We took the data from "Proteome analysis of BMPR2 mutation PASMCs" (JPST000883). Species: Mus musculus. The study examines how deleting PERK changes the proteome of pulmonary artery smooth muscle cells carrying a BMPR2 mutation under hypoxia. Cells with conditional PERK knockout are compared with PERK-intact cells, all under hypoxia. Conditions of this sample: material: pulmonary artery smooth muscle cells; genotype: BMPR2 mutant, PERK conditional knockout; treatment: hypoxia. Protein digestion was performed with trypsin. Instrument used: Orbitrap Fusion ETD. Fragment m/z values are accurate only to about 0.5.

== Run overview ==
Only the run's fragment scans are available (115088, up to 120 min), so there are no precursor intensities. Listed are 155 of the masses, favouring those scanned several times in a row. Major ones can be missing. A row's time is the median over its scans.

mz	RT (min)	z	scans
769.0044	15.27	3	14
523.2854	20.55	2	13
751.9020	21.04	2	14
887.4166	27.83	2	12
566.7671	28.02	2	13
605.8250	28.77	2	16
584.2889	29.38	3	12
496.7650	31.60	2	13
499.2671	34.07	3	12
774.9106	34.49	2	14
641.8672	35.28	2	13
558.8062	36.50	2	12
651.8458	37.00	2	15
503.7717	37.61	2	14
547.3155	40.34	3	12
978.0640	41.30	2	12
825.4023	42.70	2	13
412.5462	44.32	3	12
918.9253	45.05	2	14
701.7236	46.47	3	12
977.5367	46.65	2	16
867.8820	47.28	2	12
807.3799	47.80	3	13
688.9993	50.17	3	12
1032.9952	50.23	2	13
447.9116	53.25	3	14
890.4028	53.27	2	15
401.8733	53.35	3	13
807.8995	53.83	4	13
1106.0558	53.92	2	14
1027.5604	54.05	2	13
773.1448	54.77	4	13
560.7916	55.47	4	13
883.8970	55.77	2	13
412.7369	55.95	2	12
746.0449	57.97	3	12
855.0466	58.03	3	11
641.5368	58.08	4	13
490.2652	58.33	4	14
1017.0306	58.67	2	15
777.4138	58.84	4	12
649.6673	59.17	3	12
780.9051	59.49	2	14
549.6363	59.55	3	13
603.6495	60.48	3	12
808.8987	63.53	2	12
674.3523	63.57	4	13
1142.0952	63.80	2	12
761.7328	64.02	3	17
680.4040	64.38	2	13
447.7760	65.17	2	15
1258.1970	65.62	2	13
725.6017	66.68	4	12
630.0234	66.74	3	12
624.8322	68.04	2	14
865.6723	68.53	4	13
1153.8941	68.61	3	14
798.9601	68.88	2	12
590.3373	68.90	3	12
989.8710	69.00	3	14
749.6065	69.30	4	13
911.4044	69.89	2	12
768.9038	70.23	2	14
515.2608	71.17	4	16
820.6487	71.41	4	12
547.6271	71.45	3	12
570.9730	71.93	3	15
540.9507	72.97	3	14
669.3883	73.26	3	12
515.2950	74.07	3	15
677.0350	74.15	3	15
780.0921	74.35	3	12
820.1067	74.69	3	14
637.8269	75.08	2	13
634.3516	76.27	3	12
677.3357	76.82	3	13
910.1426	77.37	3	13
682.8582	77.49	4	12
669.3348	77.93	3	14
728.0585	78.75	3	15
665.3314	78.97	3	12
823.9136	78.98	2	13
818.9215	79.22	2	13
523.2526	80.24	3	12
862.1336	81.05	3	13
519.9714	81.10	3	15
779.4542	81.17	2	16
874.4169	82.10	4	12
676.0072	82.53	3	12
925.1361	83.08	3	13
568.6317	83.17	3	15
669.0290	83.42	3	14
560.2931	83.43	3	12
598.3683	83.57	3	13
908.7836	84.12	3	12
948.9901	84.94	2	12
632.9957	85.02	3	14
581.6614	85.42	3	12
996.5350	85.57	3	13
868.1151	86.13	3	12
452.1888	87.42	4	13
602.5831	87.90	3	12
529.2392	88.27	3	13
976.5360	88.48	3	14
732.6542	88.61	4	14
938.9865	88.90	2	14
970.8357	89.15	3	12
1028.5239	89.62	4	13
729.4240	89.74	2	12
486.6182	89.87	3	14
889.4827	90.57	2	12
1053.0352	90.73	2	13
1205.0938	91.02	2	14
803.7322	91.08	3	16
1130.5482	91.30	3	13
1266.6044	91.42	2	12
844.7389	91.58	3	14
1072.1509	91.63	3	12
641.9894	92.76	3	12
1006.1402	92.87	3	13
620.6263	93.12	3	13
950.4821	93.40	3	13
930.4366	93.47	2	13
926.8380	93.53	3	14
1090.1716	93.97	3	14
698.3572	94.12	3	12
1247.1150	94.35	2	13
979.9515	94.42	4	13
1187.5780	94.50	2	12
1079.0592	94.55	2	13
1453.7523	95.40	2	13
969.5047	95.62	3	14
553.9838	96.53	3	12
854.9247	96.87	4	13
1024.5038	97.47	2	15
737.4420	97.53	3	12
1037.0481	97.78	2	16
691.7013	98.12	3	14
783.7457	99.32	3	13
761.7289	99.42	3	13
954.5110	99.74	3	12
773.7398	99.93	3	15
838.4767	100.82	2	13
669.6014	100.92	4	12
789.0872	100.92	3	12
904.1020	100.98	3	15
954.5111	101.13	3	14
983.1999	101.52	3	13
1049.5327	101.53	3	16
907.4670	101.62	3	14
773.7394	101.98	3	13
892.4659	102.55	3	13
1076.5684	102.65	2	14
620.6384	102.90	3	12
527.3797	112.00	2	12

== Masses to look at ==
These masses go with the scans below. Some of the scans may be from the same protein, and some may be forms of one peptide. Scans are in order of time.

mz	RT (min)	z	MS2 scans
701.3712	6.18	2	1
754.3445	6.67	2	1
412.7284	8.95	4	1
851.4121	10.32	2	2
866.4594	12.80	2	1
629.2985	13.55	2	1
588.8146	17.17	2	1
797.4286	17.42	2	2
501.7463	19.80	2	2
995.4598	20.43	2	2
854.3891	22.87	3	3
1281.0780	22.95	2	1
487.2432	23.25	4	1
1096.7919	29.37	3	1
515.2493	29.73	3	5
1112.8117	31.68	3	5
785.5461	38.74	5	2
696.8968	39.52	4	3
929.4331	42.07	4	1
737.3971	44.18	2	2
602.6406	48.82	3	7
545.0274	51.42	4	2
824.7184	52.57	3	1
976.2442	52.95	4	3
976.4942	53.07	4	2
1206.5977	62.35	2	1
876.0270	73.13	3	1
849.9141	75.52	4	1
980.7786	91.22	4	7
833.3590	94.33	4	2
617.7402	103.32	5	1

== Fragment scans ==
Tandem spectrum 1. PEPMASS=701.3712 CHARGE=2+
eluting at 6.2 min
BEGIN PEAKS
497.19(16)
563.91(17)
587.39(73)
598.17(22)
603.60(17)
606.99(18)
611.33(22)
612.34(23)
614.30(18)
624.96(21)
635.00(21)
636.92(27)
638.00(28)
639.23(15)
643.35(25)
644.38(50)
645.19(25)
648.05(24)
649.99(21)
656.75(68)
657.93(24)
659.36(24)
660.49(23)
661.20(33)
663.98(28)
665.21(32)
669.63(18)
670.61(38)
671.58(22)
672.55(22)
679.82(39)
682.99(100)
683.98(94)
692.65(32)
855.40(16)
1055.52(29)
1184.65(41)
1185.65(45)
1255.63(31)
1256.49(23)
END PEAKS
Assigned peaks: 598.17 = b5, 855.40 = b7 +QE, 1055.52 = b9 +AE, 1184.65 = b10 +E, 1255.63 = b11 +A, 659.36 = y6-NH3, 692.65 = prec-H2O++, 1256.49 = b11 isotope
Peptide matches: {"LAKERQEAEEAK": "90%"}
Protein: Moesin (Msn, P26041)

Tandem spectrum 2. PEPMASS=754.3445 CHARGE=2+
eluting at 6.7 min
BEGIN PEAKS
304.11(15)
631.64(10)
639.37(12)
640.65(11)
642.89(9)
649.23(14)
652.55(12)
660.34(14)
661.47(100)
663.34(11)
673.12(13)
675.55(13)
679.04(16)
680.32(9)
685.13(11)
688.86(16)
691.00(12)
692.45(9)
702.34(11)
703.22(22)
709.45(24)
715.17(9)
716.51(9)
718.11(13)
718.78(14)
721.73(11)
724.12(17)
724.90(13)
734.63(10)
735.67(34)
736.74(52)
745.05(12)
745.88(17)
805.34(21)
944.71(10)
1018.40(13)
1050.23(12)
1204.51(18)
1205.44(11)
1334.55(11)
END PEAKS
Assigned peaks: 304.11 = y2 +ER, 649.23 = y5 +SEE, 805.34 = y6 +R, 661.47 = y11++, 718.78 = y12++ +D, 703.22 = b7, 1204.51 = b11, 1205.44 = b11 isotope
Peptide matches: {"ADAMAKDRSEEER": "90%"}
Protein: Moesin (Msn, P26041)

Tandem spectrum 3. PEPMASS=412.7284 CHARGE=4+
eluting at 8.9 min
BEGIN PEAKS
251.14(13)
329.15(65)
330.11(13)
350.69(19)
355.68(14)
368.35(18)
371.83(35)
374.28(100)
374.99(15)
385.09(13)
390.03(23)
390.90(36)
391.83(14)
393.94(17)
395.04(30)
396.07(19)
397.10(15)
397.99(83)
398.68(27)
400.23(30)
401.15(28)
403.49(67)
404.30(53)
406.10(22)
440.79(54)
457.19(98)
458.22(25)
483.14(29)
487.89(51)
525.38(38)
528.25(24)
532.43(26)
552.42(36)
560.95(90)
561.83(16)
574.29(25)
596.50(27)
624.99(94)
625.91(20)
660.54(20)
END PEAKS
Assigned peaks: 329.15 = y3 +PGR, 400.23 = y4 +A, 457.19 = y5 +G, 528.25 = y6 +A, 355.68 = b6++, 525.38 = b9++ +PQN, 560.95 = b10++ +A, 374.28 = b10+++, 596.50 = b11++ +A, 397.99 = b11+++, 624.99 = b12++ +G, 660.54 = b13++ +A, 440.79 = b13+++, 458.22 = y5 isotope
Peptide matches: {"KLPKNEPQNAAGAPGR": "90%"}
Protein: Ras-related protein Rab-5C (Rab5c, P35278)

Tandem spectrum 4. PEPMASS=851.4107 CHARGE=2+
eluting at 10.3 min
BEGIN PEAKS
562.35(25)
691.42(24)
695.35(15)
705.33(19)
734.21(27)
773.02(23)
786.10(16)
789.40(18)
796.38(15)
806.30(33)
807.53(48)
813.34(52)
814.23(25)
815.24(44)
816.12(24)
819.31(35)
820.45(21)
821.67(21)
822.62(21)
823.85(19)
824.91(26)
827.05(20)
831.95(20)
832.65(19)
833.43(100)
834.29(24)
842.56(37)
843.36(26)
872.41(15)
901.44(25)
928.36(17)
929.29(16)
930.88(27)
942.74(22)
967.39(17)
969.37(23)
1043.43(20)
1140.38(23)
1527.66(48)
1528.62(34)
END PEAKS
Assigned peaks: 562.35 = y4, 691.42 = y5 +E, 819.31 = y6 +Q, 1043.43 = y8 +HS, 796.38 = b6, 1140.38 = b9 +SQE, 1527.66 = b12 +MQK, 842.56 = prec-H2O++, 820.45 = y6 isotope, 1528.62 = b12 isotope
Peptide matches: {"RMEELHSQEMQKR": "99%"}
Protein: Splicing factor, proline- and glutamine-rich (Sfpq, Q8VIJ6)

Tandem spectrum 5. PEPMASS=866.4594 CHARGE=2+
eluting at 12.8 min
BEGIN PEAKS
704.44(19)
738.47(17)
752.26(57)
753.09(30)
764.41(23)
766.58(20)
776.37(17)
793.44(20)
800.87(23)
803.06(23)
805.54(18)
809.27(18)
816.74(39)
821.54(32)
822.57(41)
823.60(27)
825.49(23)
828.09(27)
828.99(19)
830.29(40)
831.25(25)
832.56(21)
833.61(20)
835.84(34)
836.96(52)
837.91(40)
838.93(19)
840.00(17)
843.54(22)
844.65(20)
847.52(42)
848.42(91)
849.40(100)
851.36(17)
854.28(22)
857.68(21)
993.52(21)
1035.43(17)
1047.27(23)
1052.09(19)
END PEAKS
Assigned peaks: 1035.43 = y9, 825.49 = b7, 857.68 = prec-H2O++
Peptide matches: {"VLELNKKQESEDTAK": "90%"}
Protein: Tyrosine-protein phosphatase non-receptor type 6 (Ptpn6, P29351)

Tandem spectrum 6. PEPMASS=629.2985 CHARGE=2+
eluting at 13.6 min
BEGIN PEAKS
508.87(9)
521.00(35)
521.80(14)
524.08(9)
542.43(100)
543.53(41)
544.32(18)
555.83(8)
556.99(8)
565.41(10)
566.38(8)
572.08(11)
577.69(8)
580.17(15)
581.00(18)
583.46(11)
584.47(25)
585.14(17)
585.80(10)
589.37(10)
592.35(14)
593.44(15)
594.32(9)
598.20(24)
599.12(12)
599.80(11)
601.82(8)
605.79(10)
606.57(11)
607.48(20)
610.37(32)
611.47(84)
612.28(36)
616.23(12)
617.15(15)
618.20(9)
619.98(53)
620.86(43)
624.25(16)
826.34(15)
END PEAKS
Assigned peaks: 624.25 = y6, 826.34 = y8 +TT, 542.43 = y10++ +PC[Carbamidomethyl], 616.23 = b6-H2O, 619.98 = prec-H2O++
Peptide matches: {"SSPC[Carbamidomethyl]TTPPSAPR": "90%"}
Protein: Ephrin type-B receptor 4 (Ephb4, P54761)

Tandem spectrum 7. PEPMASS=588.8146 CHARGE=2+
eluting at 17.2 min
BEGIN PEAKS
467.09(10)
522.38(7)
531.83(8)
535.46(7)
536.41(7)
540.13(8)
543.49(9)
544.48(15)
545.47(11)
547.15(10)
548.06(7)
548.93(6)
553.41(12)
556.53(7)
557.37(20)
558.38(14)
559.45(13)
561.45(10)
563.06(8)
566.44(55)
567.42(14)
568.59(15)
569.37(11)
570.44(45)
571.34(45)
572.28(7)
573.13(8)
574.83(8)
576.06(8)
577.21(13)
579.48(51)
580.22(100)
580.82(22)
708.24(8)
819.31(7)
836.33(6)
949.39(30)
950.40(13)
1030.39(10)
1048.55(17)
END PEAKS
Assigned peaks: 467.09 = y3 +C[Carbamidomethyl]C[Carbamidomethyl]K, 580.22 = y4 +L, 708.24 = y5 +Q, 836.33 = y6 +Q, 949.39 = y7 +L, 1048.55 = y8 +V, 1030.39 = b8, 819.31 = y6-NH3, 579.48 = prec-H2O++, 950.40 = y7 isotope
Peptide matches: {"KVLQQLC[Carbamidomethyl]C[Carbamidomethyl]K": "99%"}
Protein: Isoform PC5A of Proprotein convertase subtilisin/kexin type 5 (Pcsk5, Q04592-2)

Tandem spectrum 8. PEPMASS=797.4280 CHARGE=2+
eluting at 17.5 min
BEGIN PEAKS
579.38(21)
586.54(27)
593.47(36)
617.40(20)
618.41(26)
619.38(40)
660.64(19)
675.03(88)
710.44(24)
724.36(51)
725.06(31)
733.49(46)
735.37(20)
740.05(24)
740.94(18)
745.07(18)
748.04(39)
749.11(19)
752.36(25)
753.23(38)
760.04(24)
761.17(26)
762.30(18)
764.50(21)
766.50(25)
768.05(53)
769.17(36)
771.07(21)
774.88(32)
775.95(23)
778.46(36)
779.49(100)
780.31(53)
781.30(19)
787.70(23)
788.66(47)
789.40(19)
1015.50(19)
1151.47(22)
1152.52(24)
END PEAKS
Assigned peaks: 579.38 = y5, 748.04 = y12++, 764.50 = b6, 1015.50 = b8 +NH, 593.47 = b10++ +GL, 675.03 = b11++ +Y, 724.36 = b12++ +V, 788.66 = prec-H2O++
Peptide matches: {"VHEELRNHGLYVK": "99%"}
Protein: Neutral alpha-glucosidase AB (Ganab, Q8BHN3)

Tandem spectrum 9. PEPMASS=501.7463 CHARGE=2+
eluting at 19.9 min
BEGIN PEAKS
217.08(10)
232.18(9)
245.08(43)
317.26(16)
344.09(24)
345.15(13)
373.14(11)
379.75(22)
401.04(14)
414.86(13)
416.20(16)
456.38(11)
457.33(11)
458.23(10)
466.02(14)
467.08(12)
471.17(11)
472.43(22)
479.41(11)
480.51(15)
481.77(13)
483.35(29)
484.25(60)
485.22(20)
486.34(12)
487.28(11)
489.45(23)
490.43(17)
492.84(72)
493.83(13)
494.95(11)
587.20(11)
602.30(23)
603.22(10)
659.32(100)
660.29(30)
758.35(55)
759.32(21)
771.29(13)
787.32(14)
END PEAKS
Assigned peaks: 232.18 = y2 +GR, 758.35 = y7, 379.75 = y7++, 245.08 = b2 +[Acetyl]-MA, 373.14 = b3 +Q, 771.29 = b7, 217.08 = a2, 492.84 = prec-H2O++, 759.32 = y7 isotope
Peptide matches: {"[Acetyl]-MAQVMAPGR": "65%"}
Protein: Zinc finger protein 747 (Zfp747, Q8BHM7), if the peptide is right

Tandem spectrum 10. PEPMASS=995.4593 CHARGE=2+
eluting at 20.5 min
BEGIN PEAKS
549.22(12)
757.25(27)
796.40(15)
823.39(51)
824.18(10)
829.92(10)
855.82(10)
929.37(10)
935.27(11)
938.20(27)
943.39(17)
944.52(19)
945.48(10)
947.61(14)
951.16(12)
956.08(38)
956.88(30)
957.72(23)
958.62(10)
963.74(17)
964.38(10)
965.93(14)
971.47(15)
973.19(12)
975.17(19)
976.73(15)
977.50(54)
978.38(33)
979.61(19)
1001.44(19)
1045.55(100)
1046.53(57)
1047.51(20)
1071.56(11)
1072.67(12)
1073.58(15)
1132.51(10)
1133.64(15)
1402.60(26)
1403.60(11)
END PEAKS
Assigned peaks: 549.22 = y4, 757.25 = y6 +HA, 1001.44 = y8 +MI, 1402.60 = y12, 829.92 = y14++ +KK, 938.20 = y16++ +ES, 971.47 = b9-H2O, 1403.60 = y12 isotope
Peptide matches: {"DESKKTANDMIHAENMR": "90%"}
Protein: Moesin (Msn, P26041)

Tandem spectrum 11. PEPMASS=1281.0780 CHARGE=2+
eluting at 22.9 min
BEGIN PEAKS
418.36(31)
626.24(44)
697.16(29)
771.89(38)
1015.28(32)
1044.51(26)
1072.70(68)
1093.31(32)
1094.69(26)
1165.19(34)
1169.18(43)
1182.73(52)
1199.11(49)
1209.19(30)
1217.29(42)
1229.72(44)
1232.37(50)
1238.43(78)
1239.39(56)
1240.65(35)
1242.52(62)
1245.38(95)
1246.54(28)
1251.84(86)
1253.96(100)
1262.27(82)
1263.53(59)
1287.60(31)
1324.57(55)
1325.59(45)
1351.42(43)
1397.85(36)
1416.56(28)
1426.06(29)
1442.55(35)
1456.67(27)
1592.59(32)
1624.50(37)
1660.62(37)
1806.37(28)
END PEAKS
Assigned peaks: 418.36 = y4, 1238.43 = y11, 626.24 = b6, 697.16 = b7 +A, 1072.70 = b20++, 1239.39 = y11 isotope
Peptide matches: {"AVGRLEAVSHTSDMHC[Carbamidomethyl]GYGDSPSK": "90%"}
Protein: Adenylyl cyclase-associated protein 1 (Cap1, P40124)

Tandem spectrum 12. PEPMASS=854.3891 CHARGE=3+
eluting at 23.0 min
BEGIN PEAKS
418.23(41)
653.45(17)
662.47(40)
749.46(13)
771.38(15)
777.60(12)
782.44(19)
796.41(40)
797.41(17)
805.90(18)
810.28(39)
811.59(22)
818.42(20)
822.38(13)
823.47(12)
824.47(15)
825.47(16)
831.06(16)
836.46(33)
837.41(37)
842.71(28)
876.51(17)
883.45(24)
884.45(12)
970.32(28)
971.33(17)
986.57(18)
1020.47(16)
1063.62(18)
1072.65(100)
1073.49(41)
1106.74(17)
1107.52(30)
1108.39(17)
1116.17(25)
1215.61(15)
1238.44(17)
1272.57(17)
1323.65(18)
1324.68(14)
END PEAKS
The same neutral mass as scan 11, at another charge and at about the same time. The peaks in common include scan 11's b20++, y4 and y11.
Assigned peaks: 418.23 = y4, 810.28 = y8, 970.32 = y9 +C[Carbamidomethyl], 1107.52 = y10 +H, 1238.44 = y11 +M, 771.38 = y14++ +TSD, 1020.47 = b10, 1323.65 = b13 +TSD, 662.47 = b13++, 876.51 = b16++ +MHC[Carbamidomethyl], 986.57 = b18++ +GY, 1072.65 = b20++ +GD, 1116.17 = b21++ +S, 805.90 = b23+++ +PS, 653.45 = b13-H2O++, 1063.62 = b20-H2O++, 796.41 = b8 or b15++, 883.45 = b9 or y16++, 971.33 = y9 isotope, 1108.39 = y10 isotope, 1324.68 = b13 isotope
Peptide matches: {"AVGRLEAVSHTSDMHC[Carbamidomethyl]GYGDSPSK": "90%"}
Protein: Adenylyl cyclase-associated protein 1 (Cap1, P40124)

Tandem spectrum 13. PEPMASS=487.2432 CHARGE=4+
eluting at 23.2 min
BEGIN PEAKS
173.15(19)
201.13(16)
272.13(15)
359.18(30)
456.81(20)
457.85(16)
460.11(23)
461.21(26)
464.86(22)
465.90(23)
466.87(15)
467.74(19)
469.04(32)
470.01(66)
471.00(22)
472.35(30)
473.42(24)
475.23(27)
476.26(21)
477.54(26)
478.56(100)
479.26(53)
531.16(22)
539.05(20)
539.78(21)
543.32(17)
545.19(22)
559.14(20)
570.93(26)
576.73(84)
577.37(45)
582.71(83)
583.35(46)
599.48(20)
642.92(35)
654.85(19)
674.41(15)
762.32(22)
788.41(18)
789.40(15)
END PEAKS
Assigned peaks: 570.93 = y11++, 599.48 = y12++ +G, 642.92 = y13++ +S, 545.19 = y16+++ +GYQ, 582.71 = y17+++ +L, 201.13 = b2 +SL, 539.78 = b12++, 173.15 = a2, 788.41 = y15++ or b8-H2O
Peptide matches: {"SLLGYQSGGGSAGEDHVRR": "90%"}
Protein: Cytochrome P450 20A1 (Cyp20a1, Q8BKE6)

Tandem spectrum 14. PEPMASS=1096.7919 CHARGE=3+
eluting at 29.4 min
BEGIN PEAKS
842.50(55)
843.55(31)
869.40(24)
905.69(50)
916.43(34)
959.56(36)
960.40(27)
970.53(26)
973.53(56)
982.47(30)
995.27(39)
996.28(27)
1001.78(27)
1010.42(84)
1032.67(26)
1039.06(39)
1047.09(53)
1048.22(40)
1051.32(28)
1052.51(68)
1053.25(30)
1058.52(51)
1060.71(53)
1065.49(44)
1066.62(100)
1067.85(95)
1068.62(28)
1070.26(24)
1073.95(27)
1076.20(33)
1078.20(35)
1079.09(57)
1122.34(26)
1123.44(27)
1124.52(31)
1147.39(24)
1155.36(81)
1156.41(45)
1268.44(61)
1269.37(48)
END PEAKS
Assigned peaks: nothing assigned
Peptide matches: not identified

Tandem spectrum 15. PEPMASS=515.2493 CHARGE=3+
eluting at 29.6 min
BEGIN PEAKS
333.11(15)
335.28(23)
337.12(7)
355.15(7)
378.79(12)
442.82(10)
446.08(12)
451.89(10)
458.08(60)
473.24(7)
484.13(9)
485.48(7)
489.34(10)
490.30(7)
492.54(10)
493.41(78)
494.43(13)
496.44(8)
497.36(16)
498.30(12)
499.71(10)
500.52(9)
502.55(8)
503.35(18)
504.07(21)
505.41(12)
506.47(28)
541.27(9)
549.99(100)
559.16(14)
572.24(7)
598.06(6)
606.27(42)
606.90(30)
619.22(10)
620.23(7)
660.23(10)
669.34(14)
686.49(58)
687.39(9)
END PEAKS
Assigned peaks: 493.41 = y11++, 686.49 = y15++, 559.16 = b6, 506.47 = b12++, 572.24 = y6-H2O, 446.08 = y4 or b5, 549.99 = y12++ or b13++
Peptide matches: {"GDGSELLAGPGGSAAER": "60%"}
Protein: Proline-rich protein 12 (Prr12, E9PYL2), if the peptide is right

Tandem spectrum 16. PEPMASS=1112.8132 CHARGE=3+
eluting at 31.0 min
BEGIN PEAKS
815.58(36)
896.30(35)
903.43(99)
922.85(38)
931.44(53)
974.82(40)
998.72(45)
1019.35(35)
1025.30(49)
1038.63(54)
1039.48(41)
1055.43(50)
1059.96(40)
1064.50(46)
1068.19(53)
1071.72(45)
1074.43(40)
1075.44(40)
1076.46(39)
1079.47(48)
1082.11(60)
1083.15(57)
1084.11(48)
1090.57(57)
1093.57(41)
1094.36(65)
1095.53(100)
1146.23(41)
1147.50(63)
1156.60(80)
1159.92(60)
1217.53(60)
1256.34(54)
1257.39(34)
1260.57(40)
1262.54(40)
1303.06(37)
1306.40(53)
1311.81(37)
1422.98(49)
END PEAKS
Assigned peaks: 903.43 = y9, 1147.50 = y11 +EN[Deamidated], 1262.54 = y12 +D, 1156.60 = y21++, 1306.40 = y24++ +VAE, 1422.98 = y26++ +PH, 896.30 = b9, 1025.30 = b10 +E, 1095.53 = b20++, 1159.92 = b21++ +E, 1217.53 = b22++ +N[Deamidated]
Peptide matches: {"TAMSTPHVAEPAENEHDEQDEN[Deamidated]GAEASAELR": "85%"}
Protein: Moesin (Msn, P26041)

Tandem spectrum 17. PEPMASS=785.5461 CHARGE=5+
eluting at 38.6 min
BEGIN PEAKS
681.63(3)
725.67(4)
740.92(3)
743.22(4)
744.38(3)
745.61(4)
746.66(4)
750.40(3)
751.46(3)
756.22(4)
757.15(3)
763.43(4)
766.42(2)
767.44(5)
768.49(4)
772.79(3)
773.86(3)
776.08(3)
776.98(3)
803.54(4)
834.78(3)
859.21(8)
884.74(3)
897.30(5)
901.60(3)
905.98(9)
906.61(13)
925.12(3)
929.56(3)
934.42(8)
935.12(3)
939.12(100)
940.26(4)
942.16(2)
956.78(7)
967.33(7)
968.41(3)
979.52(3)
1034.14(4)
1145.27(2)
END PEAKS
Assigned peaks: nothing assigned
Peptide matches: {"TAMSTPHVAEPAENEHDEQDEN[Deamidated]GAEASAELRADAMAK": "25%"}
Protein: Moesin (Msn, P26041), if the peptide is right

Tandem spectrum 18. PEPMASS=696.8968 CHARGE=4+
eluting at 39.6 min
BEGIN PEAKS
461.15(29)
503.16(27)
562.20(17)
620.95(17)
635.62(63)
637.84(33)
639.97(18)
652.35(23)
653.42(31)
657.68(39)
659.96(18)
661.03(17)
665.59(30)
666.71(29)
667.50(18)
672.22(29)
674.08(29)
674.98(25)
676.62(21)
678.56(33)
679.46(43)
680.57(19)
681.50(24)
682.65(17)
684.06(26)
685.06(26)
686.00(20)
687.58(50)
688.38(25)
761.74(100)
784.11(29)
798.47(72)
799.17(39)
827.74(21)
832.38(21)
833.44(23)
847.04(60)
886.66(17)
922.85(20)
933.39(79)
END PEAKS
Assigned peaks: 687.58 = y6, 886.66 = y8 +QA, 761.74 = b6 or b20+++, 688.38 = y6 isotope
Peptide matches: {"LRLHLKQDPWNLPSSIQALAQSIR": "90%"}
Protein: Phosphatidylinositol 3,4,5-trisphosphate-dependent Rac exchanger 2 protein (Prex2, Q3LAC4)

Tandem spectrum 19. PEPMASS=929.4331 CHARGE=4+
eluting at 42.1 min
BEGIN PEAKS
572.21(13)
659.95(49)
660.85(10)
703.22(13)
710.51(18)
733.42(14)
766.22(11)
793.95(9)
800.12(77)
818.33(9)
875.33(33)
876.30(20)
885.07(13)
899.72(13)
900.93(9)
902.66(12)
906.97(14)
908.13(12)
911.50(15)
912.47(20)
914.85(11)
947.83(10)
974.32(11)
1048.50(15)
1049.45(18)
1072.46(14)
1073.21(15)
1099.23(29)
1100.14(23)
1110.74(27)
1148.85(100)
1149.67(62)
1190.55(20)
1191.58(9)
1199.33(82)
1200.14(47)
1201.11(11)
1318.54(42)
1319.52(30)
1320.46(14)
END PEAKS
Assigned peaks: 572.21 = y5, 703.22 = y6 +M, 818.33 = y7 +D, 875.33 = y8 +G, 974.32 = y9 +V, 1318.54 = y12 +PSC[Carbamidomethyl], 659.95 = y12++, 710.51 = y13++ +T, 1099.23 = b19++, 766.22 = b20+++ +V, 1199.33 = b21++ +T, 800.12 = b21+++, 1072.46 = b29+++, 1110.74 = b30+++ or y20++, 1148.85 = b20++ or b31+++, 876.30 = y8 isotope, 1319.52 = y12 isotope
Peptide matches: {"LEPRPSVAEVPYRNQEDSEVTPSC[Carbamidomethyl]VGDMADNPR": "90%"}
Protein: Septin-9 (Septin9, Q80UG5)

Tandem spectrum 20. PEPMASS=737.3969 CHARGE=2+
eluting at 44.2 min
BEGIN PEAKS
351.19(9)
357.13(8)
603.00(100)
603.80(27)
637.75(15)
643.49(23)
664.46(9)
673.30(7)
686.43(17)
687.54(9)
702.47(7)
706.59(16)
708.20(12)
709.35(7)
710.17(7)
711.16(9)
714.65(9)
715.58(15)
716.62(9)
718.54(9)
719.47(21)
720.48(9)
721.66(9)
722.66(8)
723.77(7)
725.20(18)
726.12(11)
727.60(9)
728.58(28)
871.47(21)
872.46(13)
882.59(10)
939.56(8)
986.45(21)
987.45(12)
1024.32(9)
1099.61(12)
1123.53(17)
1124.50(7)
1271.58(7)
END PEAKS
Assigned peaks: 351.19 = y3 +FGK, 686.43 = y6 +HVV, 871.47 = y8 +GK, 986.45 = y9 +D, 1099.61 = y10 +L, 643.49 = y11++ +W, 603.00 = b5, 1123.53 = b10, 664.46 = b12++ +FG, 357.13 = b3-H2O, 728.58 = prec-H2O++, 687.54 = y6 isotope, 872.46 = y8 isotope, 987.45 = y9 isotope, 1124.50 = b10 isotope
Peptide matches: {"TSWLDGKHVVFGK": "99%"}
Protein: Peptidyl-prolyl cis-trans isomerase B (Ppib, P24369)

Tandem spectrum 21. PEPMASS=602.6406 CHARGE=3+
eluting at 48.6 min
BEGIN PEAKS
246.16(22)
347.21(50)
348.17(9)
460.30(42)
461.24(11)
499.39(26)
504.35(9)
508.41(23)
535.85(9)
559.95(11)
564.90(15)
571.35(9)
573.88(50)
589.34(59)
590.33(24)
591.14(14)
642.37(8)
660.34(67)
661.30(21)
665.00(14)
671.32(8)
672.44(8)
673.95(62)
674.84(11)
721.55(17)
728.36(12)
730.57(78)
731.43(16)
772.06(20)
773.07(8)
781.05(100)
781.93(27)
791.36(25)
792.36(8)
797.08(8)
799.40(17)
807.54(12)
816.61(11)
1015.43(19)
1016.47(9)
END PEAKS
Assigned peaks: 246.16 = y2 +AR, 347.21 = y3 +T, 460.30 = y4 +L, 589.34 = y5 +E, 660.34 = y6 +A, 791.36 = y7 +M, 504.35 = y9++ +SE, 728.36 = b6, 799.40 = b7 +A, 1015.43 = b9 +SE, 508.41 = b9++, 573.88 = b10++ +M, 673.95 = b12++ +AE, 730.57 = b13++ +L, 781.05 = b14++ +T, 816.61 = b15++ +A, 571.35 = y5-H2O, 642.37 = y6-H2O, 499.39 = b9-H2O++, 564.90 = b10-H2O++, 665.00 = b12-H2O++, 721.55 = b13-H2O++, 772.06 = b14-H2O++, 807.54 = b15-H2O++, 461.24 = y4 isotope, 590.33 = y5 isotope, 661.30 = y6 isotope, 792.36 = y7 isotope, 1016.47 = b9 isotope
Peptide matches: {"KTQEQLASEMAELTAR": "99%"}
Protein: Moesin (Msn, P26041)

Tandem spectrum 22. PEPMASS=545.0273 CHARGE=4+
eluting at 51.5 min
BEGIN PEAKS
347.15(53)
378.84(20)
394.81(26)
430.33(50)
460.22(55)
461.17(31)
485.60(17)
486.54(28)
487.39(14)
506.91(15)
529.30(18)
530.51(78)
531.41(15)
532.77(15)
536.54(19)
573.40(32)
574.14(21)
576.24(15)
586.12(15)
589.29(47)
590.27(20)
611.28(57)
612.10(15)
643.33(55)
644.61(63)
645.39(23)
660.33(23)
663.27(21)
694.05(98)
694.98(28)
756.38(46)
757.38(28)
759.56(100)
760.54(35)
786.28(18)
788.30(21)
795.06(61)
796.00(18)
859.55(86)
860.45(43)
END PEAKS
Relative to scan 21, the neutral mass is about 371.18 Da heavier. Shared peaks include that scan's y3, y4 and y5. Moved by the same mass, divided by the ion's charge: that scan's b9++ to 694.05 (b12++ here), b10++ to 759.56 (b13++ here), b12++ to 859.55 (b15++ here).
Assigned peaks: 347.15 = y3 +TAR, 460.22 = y4 +L, 589.29 = y5 +E, 586.12 = b10++, 694.05 = b12++ +SE, 759.56 = b13++ +M, 795.06 = b14++ +A, 530.51 = b14+++, 859.55 = b15++ +E, 611.28 = b16+++ +L, 660.33 = y6 or y12++, 590.27 = y5 isotope
Peptide matches: {"DQKKTQEQLASEMAELTAR": "99%"}
Protein: Moesin (Msn, P26041)

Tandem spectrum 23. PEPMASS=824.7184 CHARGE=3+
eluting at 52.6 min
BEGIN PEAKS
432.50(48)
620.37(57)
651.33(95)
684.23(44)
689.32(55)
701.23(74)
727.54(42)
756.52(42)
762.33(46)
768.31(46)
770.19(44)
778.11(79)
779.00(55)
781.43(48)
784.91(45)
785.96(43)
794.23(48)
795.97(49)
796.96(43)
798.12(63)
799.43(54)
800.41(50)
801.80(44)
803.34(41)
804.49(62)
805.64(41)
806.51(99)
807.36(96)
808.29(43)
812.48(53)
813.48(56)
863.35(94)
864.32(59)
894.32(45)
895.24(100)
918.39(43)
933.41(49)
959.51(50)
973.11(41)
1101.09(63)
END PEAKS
Assigned peaks: 651.33 = y6, 863.35 = y8 +PD, 620.37 = y11++ +SC[Carbamidomethyl]E, 727.54 = y13++ +TL, 778.11 = y14++ +T, 895.24 = y16++ +SF, 959.51 = y17++ +E, 684.23 = b7, 918.39 = b9 +SF, 1101.09 = b21++, 864.32 = y8 isotope
Peptide matches: {"GIPSEAESFTTLSC[Carbamidomethyl]EPDPPNAPR": "90%"}
Protein: Fibronectin type-III domain-containing protein 3A (Fndc3a, Q8BX90)

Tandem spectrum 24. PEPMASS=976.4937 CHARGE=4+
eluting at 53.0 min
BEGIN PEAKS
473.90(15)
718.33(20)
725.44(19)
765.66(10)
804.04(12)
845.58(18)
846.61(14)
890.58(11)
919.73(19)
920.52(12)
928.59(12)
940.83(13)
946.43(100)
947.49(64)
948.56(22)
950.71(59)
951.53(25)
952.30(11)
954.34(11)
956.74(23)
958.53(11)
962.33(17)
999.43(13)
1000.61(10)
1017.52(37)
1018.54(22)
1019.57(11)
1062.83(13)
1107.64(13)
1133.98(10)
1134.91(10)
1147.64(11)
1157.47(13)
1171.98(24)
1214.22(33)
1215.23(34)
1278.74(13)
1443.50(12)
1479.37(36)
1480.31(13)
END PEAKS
Assigned peaks: 718.33 = y6, 946.43 = y8 +PM, 473.90 = y8++, 1017.52 = y9 +A, 954.34 = y17++, 725.44 = b6, 765.66 = b14++, 845.58 = b15++ +C[Carbamidomethyl], 1157.47 = b21++, 1214.22 = b22++ +L, 1278.74 = b23++ +E, 1479.37 = b27++, 1062.83 = b29+++ +PM, 1171.98 = b32+++ +SQL, 950.71 = b17++ or b8, 999.43 = b18++ or y9-H2O, 947.49 = y8 isotope, 1018.54 = y9 isotope
Peptide matches: {"RVEIQVPKPAEAPNC[Carbamidomethyl]PLPSQ[Deamidated]TLENSEAPMSQLQSR": "35%", "RVEIQVPKPAEAPN[Deamidated]C[Carbamidomethyl]PLPSQTLENSEAPMSQLQSR": "30%", "RVEIQVPKPAEAPNC[Carbamidomethyl]PLPSQTLEN[Deamidated]SEAPMSQLQSR": "10%", "RVEIQ[Deamidated]VPKPAEAPNC[Carbamidomethyl]PLPSQTLENSEAPMSQLQSR": "5%"}
The peaks do not settle the modification site.
Protein: Septin-9 (Septin9, Q80UG5), if the peptide is right

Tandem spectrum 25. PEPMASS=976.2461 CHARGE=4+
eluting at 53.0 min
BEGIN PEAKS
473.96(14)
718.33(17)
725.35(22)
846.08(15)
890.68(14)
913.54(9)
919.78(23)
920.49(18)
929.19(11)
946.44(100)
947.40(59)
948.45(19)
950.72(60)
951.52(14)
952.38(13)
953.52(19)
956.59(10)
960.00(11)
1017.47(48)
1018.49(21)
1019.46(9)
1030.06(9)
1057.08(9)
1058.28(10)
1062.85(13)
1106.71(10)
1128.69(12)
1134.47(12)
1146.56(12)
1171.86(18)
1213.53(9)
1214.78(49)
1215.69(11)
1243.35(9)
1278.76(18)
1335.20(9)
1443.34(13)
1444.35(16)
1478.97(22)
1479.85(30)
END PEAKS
Assigned peaks: 718.33 = y6, 946.44 = y8 +PM, 473.96 = y8++, 1017.47 = y9 +A, 1146.56 = y10 +E, 953.52 = y17++, 725.35 = b6, 950.72 = b17++, 1106.71 = b20++ +PSQ, 1213.53 = b22++ +TL, 1335.20 = b24++ +EN, 890.68 = b24+++, 919.78 = b25+++ +S, 1443.34 = b26++ +E, 1478.97 = b27++ +A, 1171.86 = b32+++, 947.40 = y8 isotope, 1018.49 = y9 isotope
Peptide matches: {"RVEIQVPKPAEAPNC[Carbamidomethyl]PLPSQTLENSEAPMSQLQSR": "90%"}
Protein: Septin-9 (Septin9, Q80UG5)

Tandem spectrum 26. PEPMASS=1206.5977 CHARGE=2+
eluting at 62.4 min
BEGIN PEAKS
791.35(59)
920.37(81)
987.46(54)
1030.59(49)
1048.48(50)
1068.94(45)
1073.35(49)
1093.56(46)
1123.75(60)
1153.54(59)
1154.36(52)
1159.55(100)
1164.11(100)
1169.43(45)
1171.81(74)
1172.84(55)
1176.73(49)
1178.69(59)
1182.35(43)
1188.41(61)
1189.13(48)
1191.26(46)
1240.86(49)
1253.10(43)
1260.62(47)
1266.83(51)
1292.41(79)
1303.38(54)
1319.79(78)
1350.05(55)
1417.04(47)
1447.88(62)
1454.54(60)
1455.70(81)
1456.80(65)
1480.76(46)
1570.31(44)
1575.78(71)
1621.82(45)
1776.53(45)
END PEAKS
Assigned peaks: 791.35 = y7, 920.37 = y8 +E, 1048.48 = y9 +K, 1319.79 = y12 +DGV, 1447.88 = y13 +Q, 1575.78 = y14 +Q, 1093.56 = b9, 1621.82 = b14
Peptide matches: {"YLEC[Carbamidomethyl]SALQQDGVKEVFAEAVR": "90%"}
Protein: Rho-related GTP-binding protein RhoG (Rhog, P84096)

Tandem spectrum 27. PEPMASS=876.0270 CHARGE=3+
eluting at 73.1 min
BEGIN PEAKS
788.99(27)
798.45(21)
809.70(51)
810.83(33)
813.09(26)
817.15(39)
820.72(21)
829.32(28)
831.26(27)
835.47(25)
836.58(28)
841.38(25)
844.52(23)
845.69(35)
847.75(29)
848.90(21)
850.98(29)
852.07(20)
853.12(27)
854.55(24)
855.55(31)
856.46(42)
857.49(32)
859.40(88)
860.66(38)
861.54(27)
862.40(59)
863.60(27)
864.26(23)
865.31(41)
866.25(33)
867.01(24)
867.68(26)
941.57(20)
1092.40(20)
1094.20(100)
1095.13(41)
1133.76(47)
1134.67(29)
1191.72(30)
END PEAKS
Assigned peaks: nothing assigned
Peptide matches: unknown

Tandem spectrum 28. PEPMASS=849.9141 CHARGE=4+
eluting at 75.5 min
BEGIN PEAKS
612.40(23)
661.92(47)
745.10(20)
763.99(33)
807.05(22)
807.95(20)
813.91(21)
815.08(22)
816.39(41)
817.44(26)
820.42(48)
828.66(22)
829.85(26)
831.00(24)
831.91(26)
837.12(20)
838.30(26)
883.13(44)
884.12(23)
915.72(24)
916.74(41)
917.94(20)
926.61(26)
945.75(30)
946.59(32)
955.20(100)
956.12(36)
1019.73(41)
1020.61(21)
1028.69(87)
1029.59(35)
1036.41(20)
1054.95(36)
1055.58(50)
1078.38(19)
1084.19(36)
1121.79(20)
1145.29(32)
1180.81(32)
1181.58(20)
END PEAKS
Assigned peaks: nothing assigned
Peptide matches: not identified

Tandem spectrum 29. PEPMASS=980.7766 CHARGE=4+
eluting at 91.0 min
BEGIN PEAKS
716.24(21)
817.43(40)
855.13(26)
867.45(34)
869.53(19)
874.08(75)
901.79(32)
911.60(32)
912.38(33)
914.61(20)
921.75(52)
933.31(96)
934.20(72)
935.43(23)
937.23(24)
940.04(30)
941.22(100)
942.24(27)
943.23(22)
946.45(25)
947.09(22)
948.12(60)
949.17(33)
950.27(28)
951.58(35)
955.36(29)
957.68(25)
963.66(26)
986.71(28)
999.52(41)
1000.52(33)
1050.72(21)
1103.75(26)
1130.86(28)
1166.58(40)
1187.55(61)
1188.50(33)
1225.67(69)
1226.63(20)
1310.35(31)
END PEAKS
Assigned peaks: 999.52 = y9, 1187.55 = y11 +ST, 948.12 = b16++, 1103.75 = b19++ +PTL, 817.43 = b21+++ +NE, 855.13 = b22+++ +L, 1310.35 = b23++ +G, 874.08 = b23+++, 911.60 = b24+++ +I, 1000.52 = y9 isotope, 1188.50 = y11 isotope
Peptide matches: {"AGPHKEIYPYVIQELRPTLNELGISTPEELGLDKV as its M+1 isotope": "45%", "AGPHKEIYPYVIQELRPTLN[Deamidated]ELGISTPEELGLDKV": "15%", "AGPHKEIYPYVIQELR[Deamidated]PTLNELGISTPEELGLDKV": "5%", "AGPHKEIYPYVIQ[Deamidated]ELRPTLNELGISTPEELGLDKV": "5%"}
Protein: Cytochrome c oxidase subunit 5A, mitochondrial (Cox5a, P12787), if the peptide is right

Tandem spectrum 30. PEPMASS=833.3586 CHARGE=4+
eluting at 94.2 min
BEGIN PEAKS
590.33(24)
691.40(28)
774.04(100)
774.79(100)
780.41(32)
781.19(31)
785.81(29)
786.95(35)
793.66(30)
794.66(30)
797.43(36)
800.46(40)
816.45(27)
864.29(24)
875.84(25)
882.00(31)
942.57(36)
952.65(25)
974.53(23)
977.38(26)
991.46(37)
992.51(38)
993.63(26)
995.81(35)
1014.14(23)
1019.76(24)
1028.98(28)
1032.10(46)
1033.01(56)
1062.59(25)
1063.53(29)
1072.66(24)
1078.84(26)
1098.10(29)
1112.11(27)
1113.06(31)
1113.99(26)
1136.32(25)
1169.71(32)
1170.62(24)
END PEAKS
Assigned peaks: 1112.11 = y19++, 1169.71 = y20++ +D, 816.45 = b14++, 1098.10 = b19++
Peptide matches: {"VEDYEPYPDDGMGYGDYPMLPNRSQHER": "60%"}
Protein: NADH dehydrogenase [ubiquinone] 1 beta subcomplex subunit 8, mitochondrial (Ndufb8, Q9D6J5), if the peptide is right

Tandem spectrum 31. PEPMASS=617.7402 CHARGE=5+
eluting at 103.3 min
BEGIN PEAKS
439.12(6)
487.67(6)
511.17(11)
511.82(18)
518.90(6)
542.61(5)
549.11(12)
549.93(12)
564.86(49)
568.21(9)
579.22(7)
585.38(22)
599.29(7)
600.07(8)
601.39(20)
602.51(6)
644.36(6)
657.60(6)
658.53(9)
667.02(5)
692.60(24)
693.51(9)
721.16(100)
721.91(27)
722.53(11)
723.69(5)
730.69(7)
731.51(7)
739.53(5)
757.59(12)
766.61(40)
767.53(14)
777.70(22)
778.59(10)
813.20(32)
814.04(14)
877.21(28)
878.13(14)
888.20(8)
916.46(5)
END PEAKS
Assigned peaks: 644.36 = y6, 549.93 = y11++, 692.60 = y13++ +WV, 721.16 = y14++ +G, 777.70 = y15++ +L, 813.20 = y16++ +A, 877.21 = y17++ +Q, 916.46 = b8, 667.02 = b12++, 766.61 = b14++ +QA, 757.59 = b14-H2O++
Peptide matches: {"FFNHLSAVSESIQALGWVALAAKPGPFVK": "90%"}
Protein: Adenylyl cyclase-associated protein 1 (Cap1, P40124)

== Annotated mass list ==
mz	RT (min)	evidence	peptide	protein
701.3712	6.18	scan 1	LAKERQEAEEAK	Msn
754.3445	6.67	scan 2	ADAMAKDRSEEER	Msn
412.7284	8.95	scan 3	KLPKNEPQNAAGAPGR	Rab5c
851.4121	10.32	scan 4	RMEELHSQEMQKR	Sfpq
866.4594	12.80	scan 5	VLELNKKQESEDTAK	Ptpn6
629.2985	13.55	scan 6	SSPC[Carbamidomethyl]TTPPSAPR	Ephb4
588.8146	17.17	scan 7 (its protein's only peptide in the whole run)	KVLQQLC[Carbamidomethyl]C[Carbamidomethyl]K	Pcsk5 (rests on one peptide)
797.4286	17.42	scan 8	VHEELRNHGLYVK	Ganab
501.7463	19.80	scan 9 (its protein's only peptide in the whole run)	[Acetyl]-MAQVMAPGR (uncertain)	Zfp747, if the peptide is right (rests on one peptide)
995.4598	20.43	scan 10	DESKKTANDMIHAENMR	Msn
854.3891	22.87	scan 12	AVGRLEAVSHTSDMHC[Carbamidomethyl]GYGDSPSK	Cap1
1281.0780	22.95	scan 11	AVGRLEAVSHTSDMHC[Carbamidomethyl]GYGDSPSK	Cap1
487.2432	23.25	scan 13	SLLGYQSGGGSAGEDHVRR	Cyp20a1
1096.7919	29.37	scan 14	unknown	-
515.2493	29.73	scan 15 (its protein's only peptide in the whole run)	GDGSELLAGPGGSAAER (uncertain)	Prr12, if the peptide is right (rests on one peptide)
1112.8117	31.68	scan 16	TAMSTPHVAEPAENEHDEQDEN[Deamidated]GAEASAELR	Msn
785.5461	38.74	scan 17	TAMSTPHVAEPAENEHDEQDEN[Deamidated]GAEASAELRADAMAK (only a guess)	Msn, if the peptide is right
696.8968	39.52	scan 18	LRLHLKQDPWNLPSSIQALAQSIR	Prex2
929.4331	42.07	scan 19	LEPRPSVAEVPYRNQEDSEVTPSC[Carbamidomethyl]VGDMADNPR	Septin9
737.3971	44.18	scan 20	TSWLDGKHVVFGK	Ppib
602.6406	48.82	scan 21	KTQEQLASEMAELTAR	Msn
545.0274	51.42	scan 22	DQKKTQEQLASEMAELTAR	Msn
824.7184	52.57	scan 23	GIPSEAESFTTLSC[Carbamidomethyl]EPDPPNAPR	Fndc3a
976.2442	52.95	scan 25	RVEIQVPKPAEAPNC[Carbamidomethyl]PLPSQTLENSEAPMSQLQSR	Septin9
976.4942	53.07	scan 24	RVEIQVPKPAEAPNC[Carbamidomethyl]PLPSQ[Deamidated]TLENSEAPMSQLQSR (only a guess)	Septin9, if the peptide is right
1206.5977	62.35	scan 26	YLEC[Carbamidomethyl]SALQQDGVKEVFAEAVR	Rhog
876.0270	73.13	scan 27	unknown	-
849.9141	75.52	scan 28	unknown	-
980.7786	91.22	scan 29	AGPHKEIYPYVIQELRPTLNELGISTPEELGLDKV as its M+1 isotope (only a guess)	Cox5a, if the peptide is right
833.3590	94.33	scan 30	VEDYEPYPDDGMGYGDYPMLPNRSQHER (uncertain)	Ndufb8, if the peptide is right
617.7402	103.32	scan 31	FFNHLSAVSESIQALGWVALAAKPGPFVK	Cap1

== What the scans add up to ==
- Scans 1, 2, 10, 16, 21 and 22: 6 peptides of Moesin (Msn, P26041). These scans cover residues 389-400, 409-427, 465-508 and 534-550 of its 577 residues. Scan 17 may belong here too.
- Scans 11, 12 and 31: 2 peptides of Adenylyl cyclase-associated protein 1 (Cap1, P40124). These scans cover residues 14-37 and 126-154 of its 474 residues.
- Scans 19 and 25: 2 peptides of Septin-9 (Septin9, Q80UG5). These scans cover residues 188-255 of its 583 residues. Scan 24 may belong here too.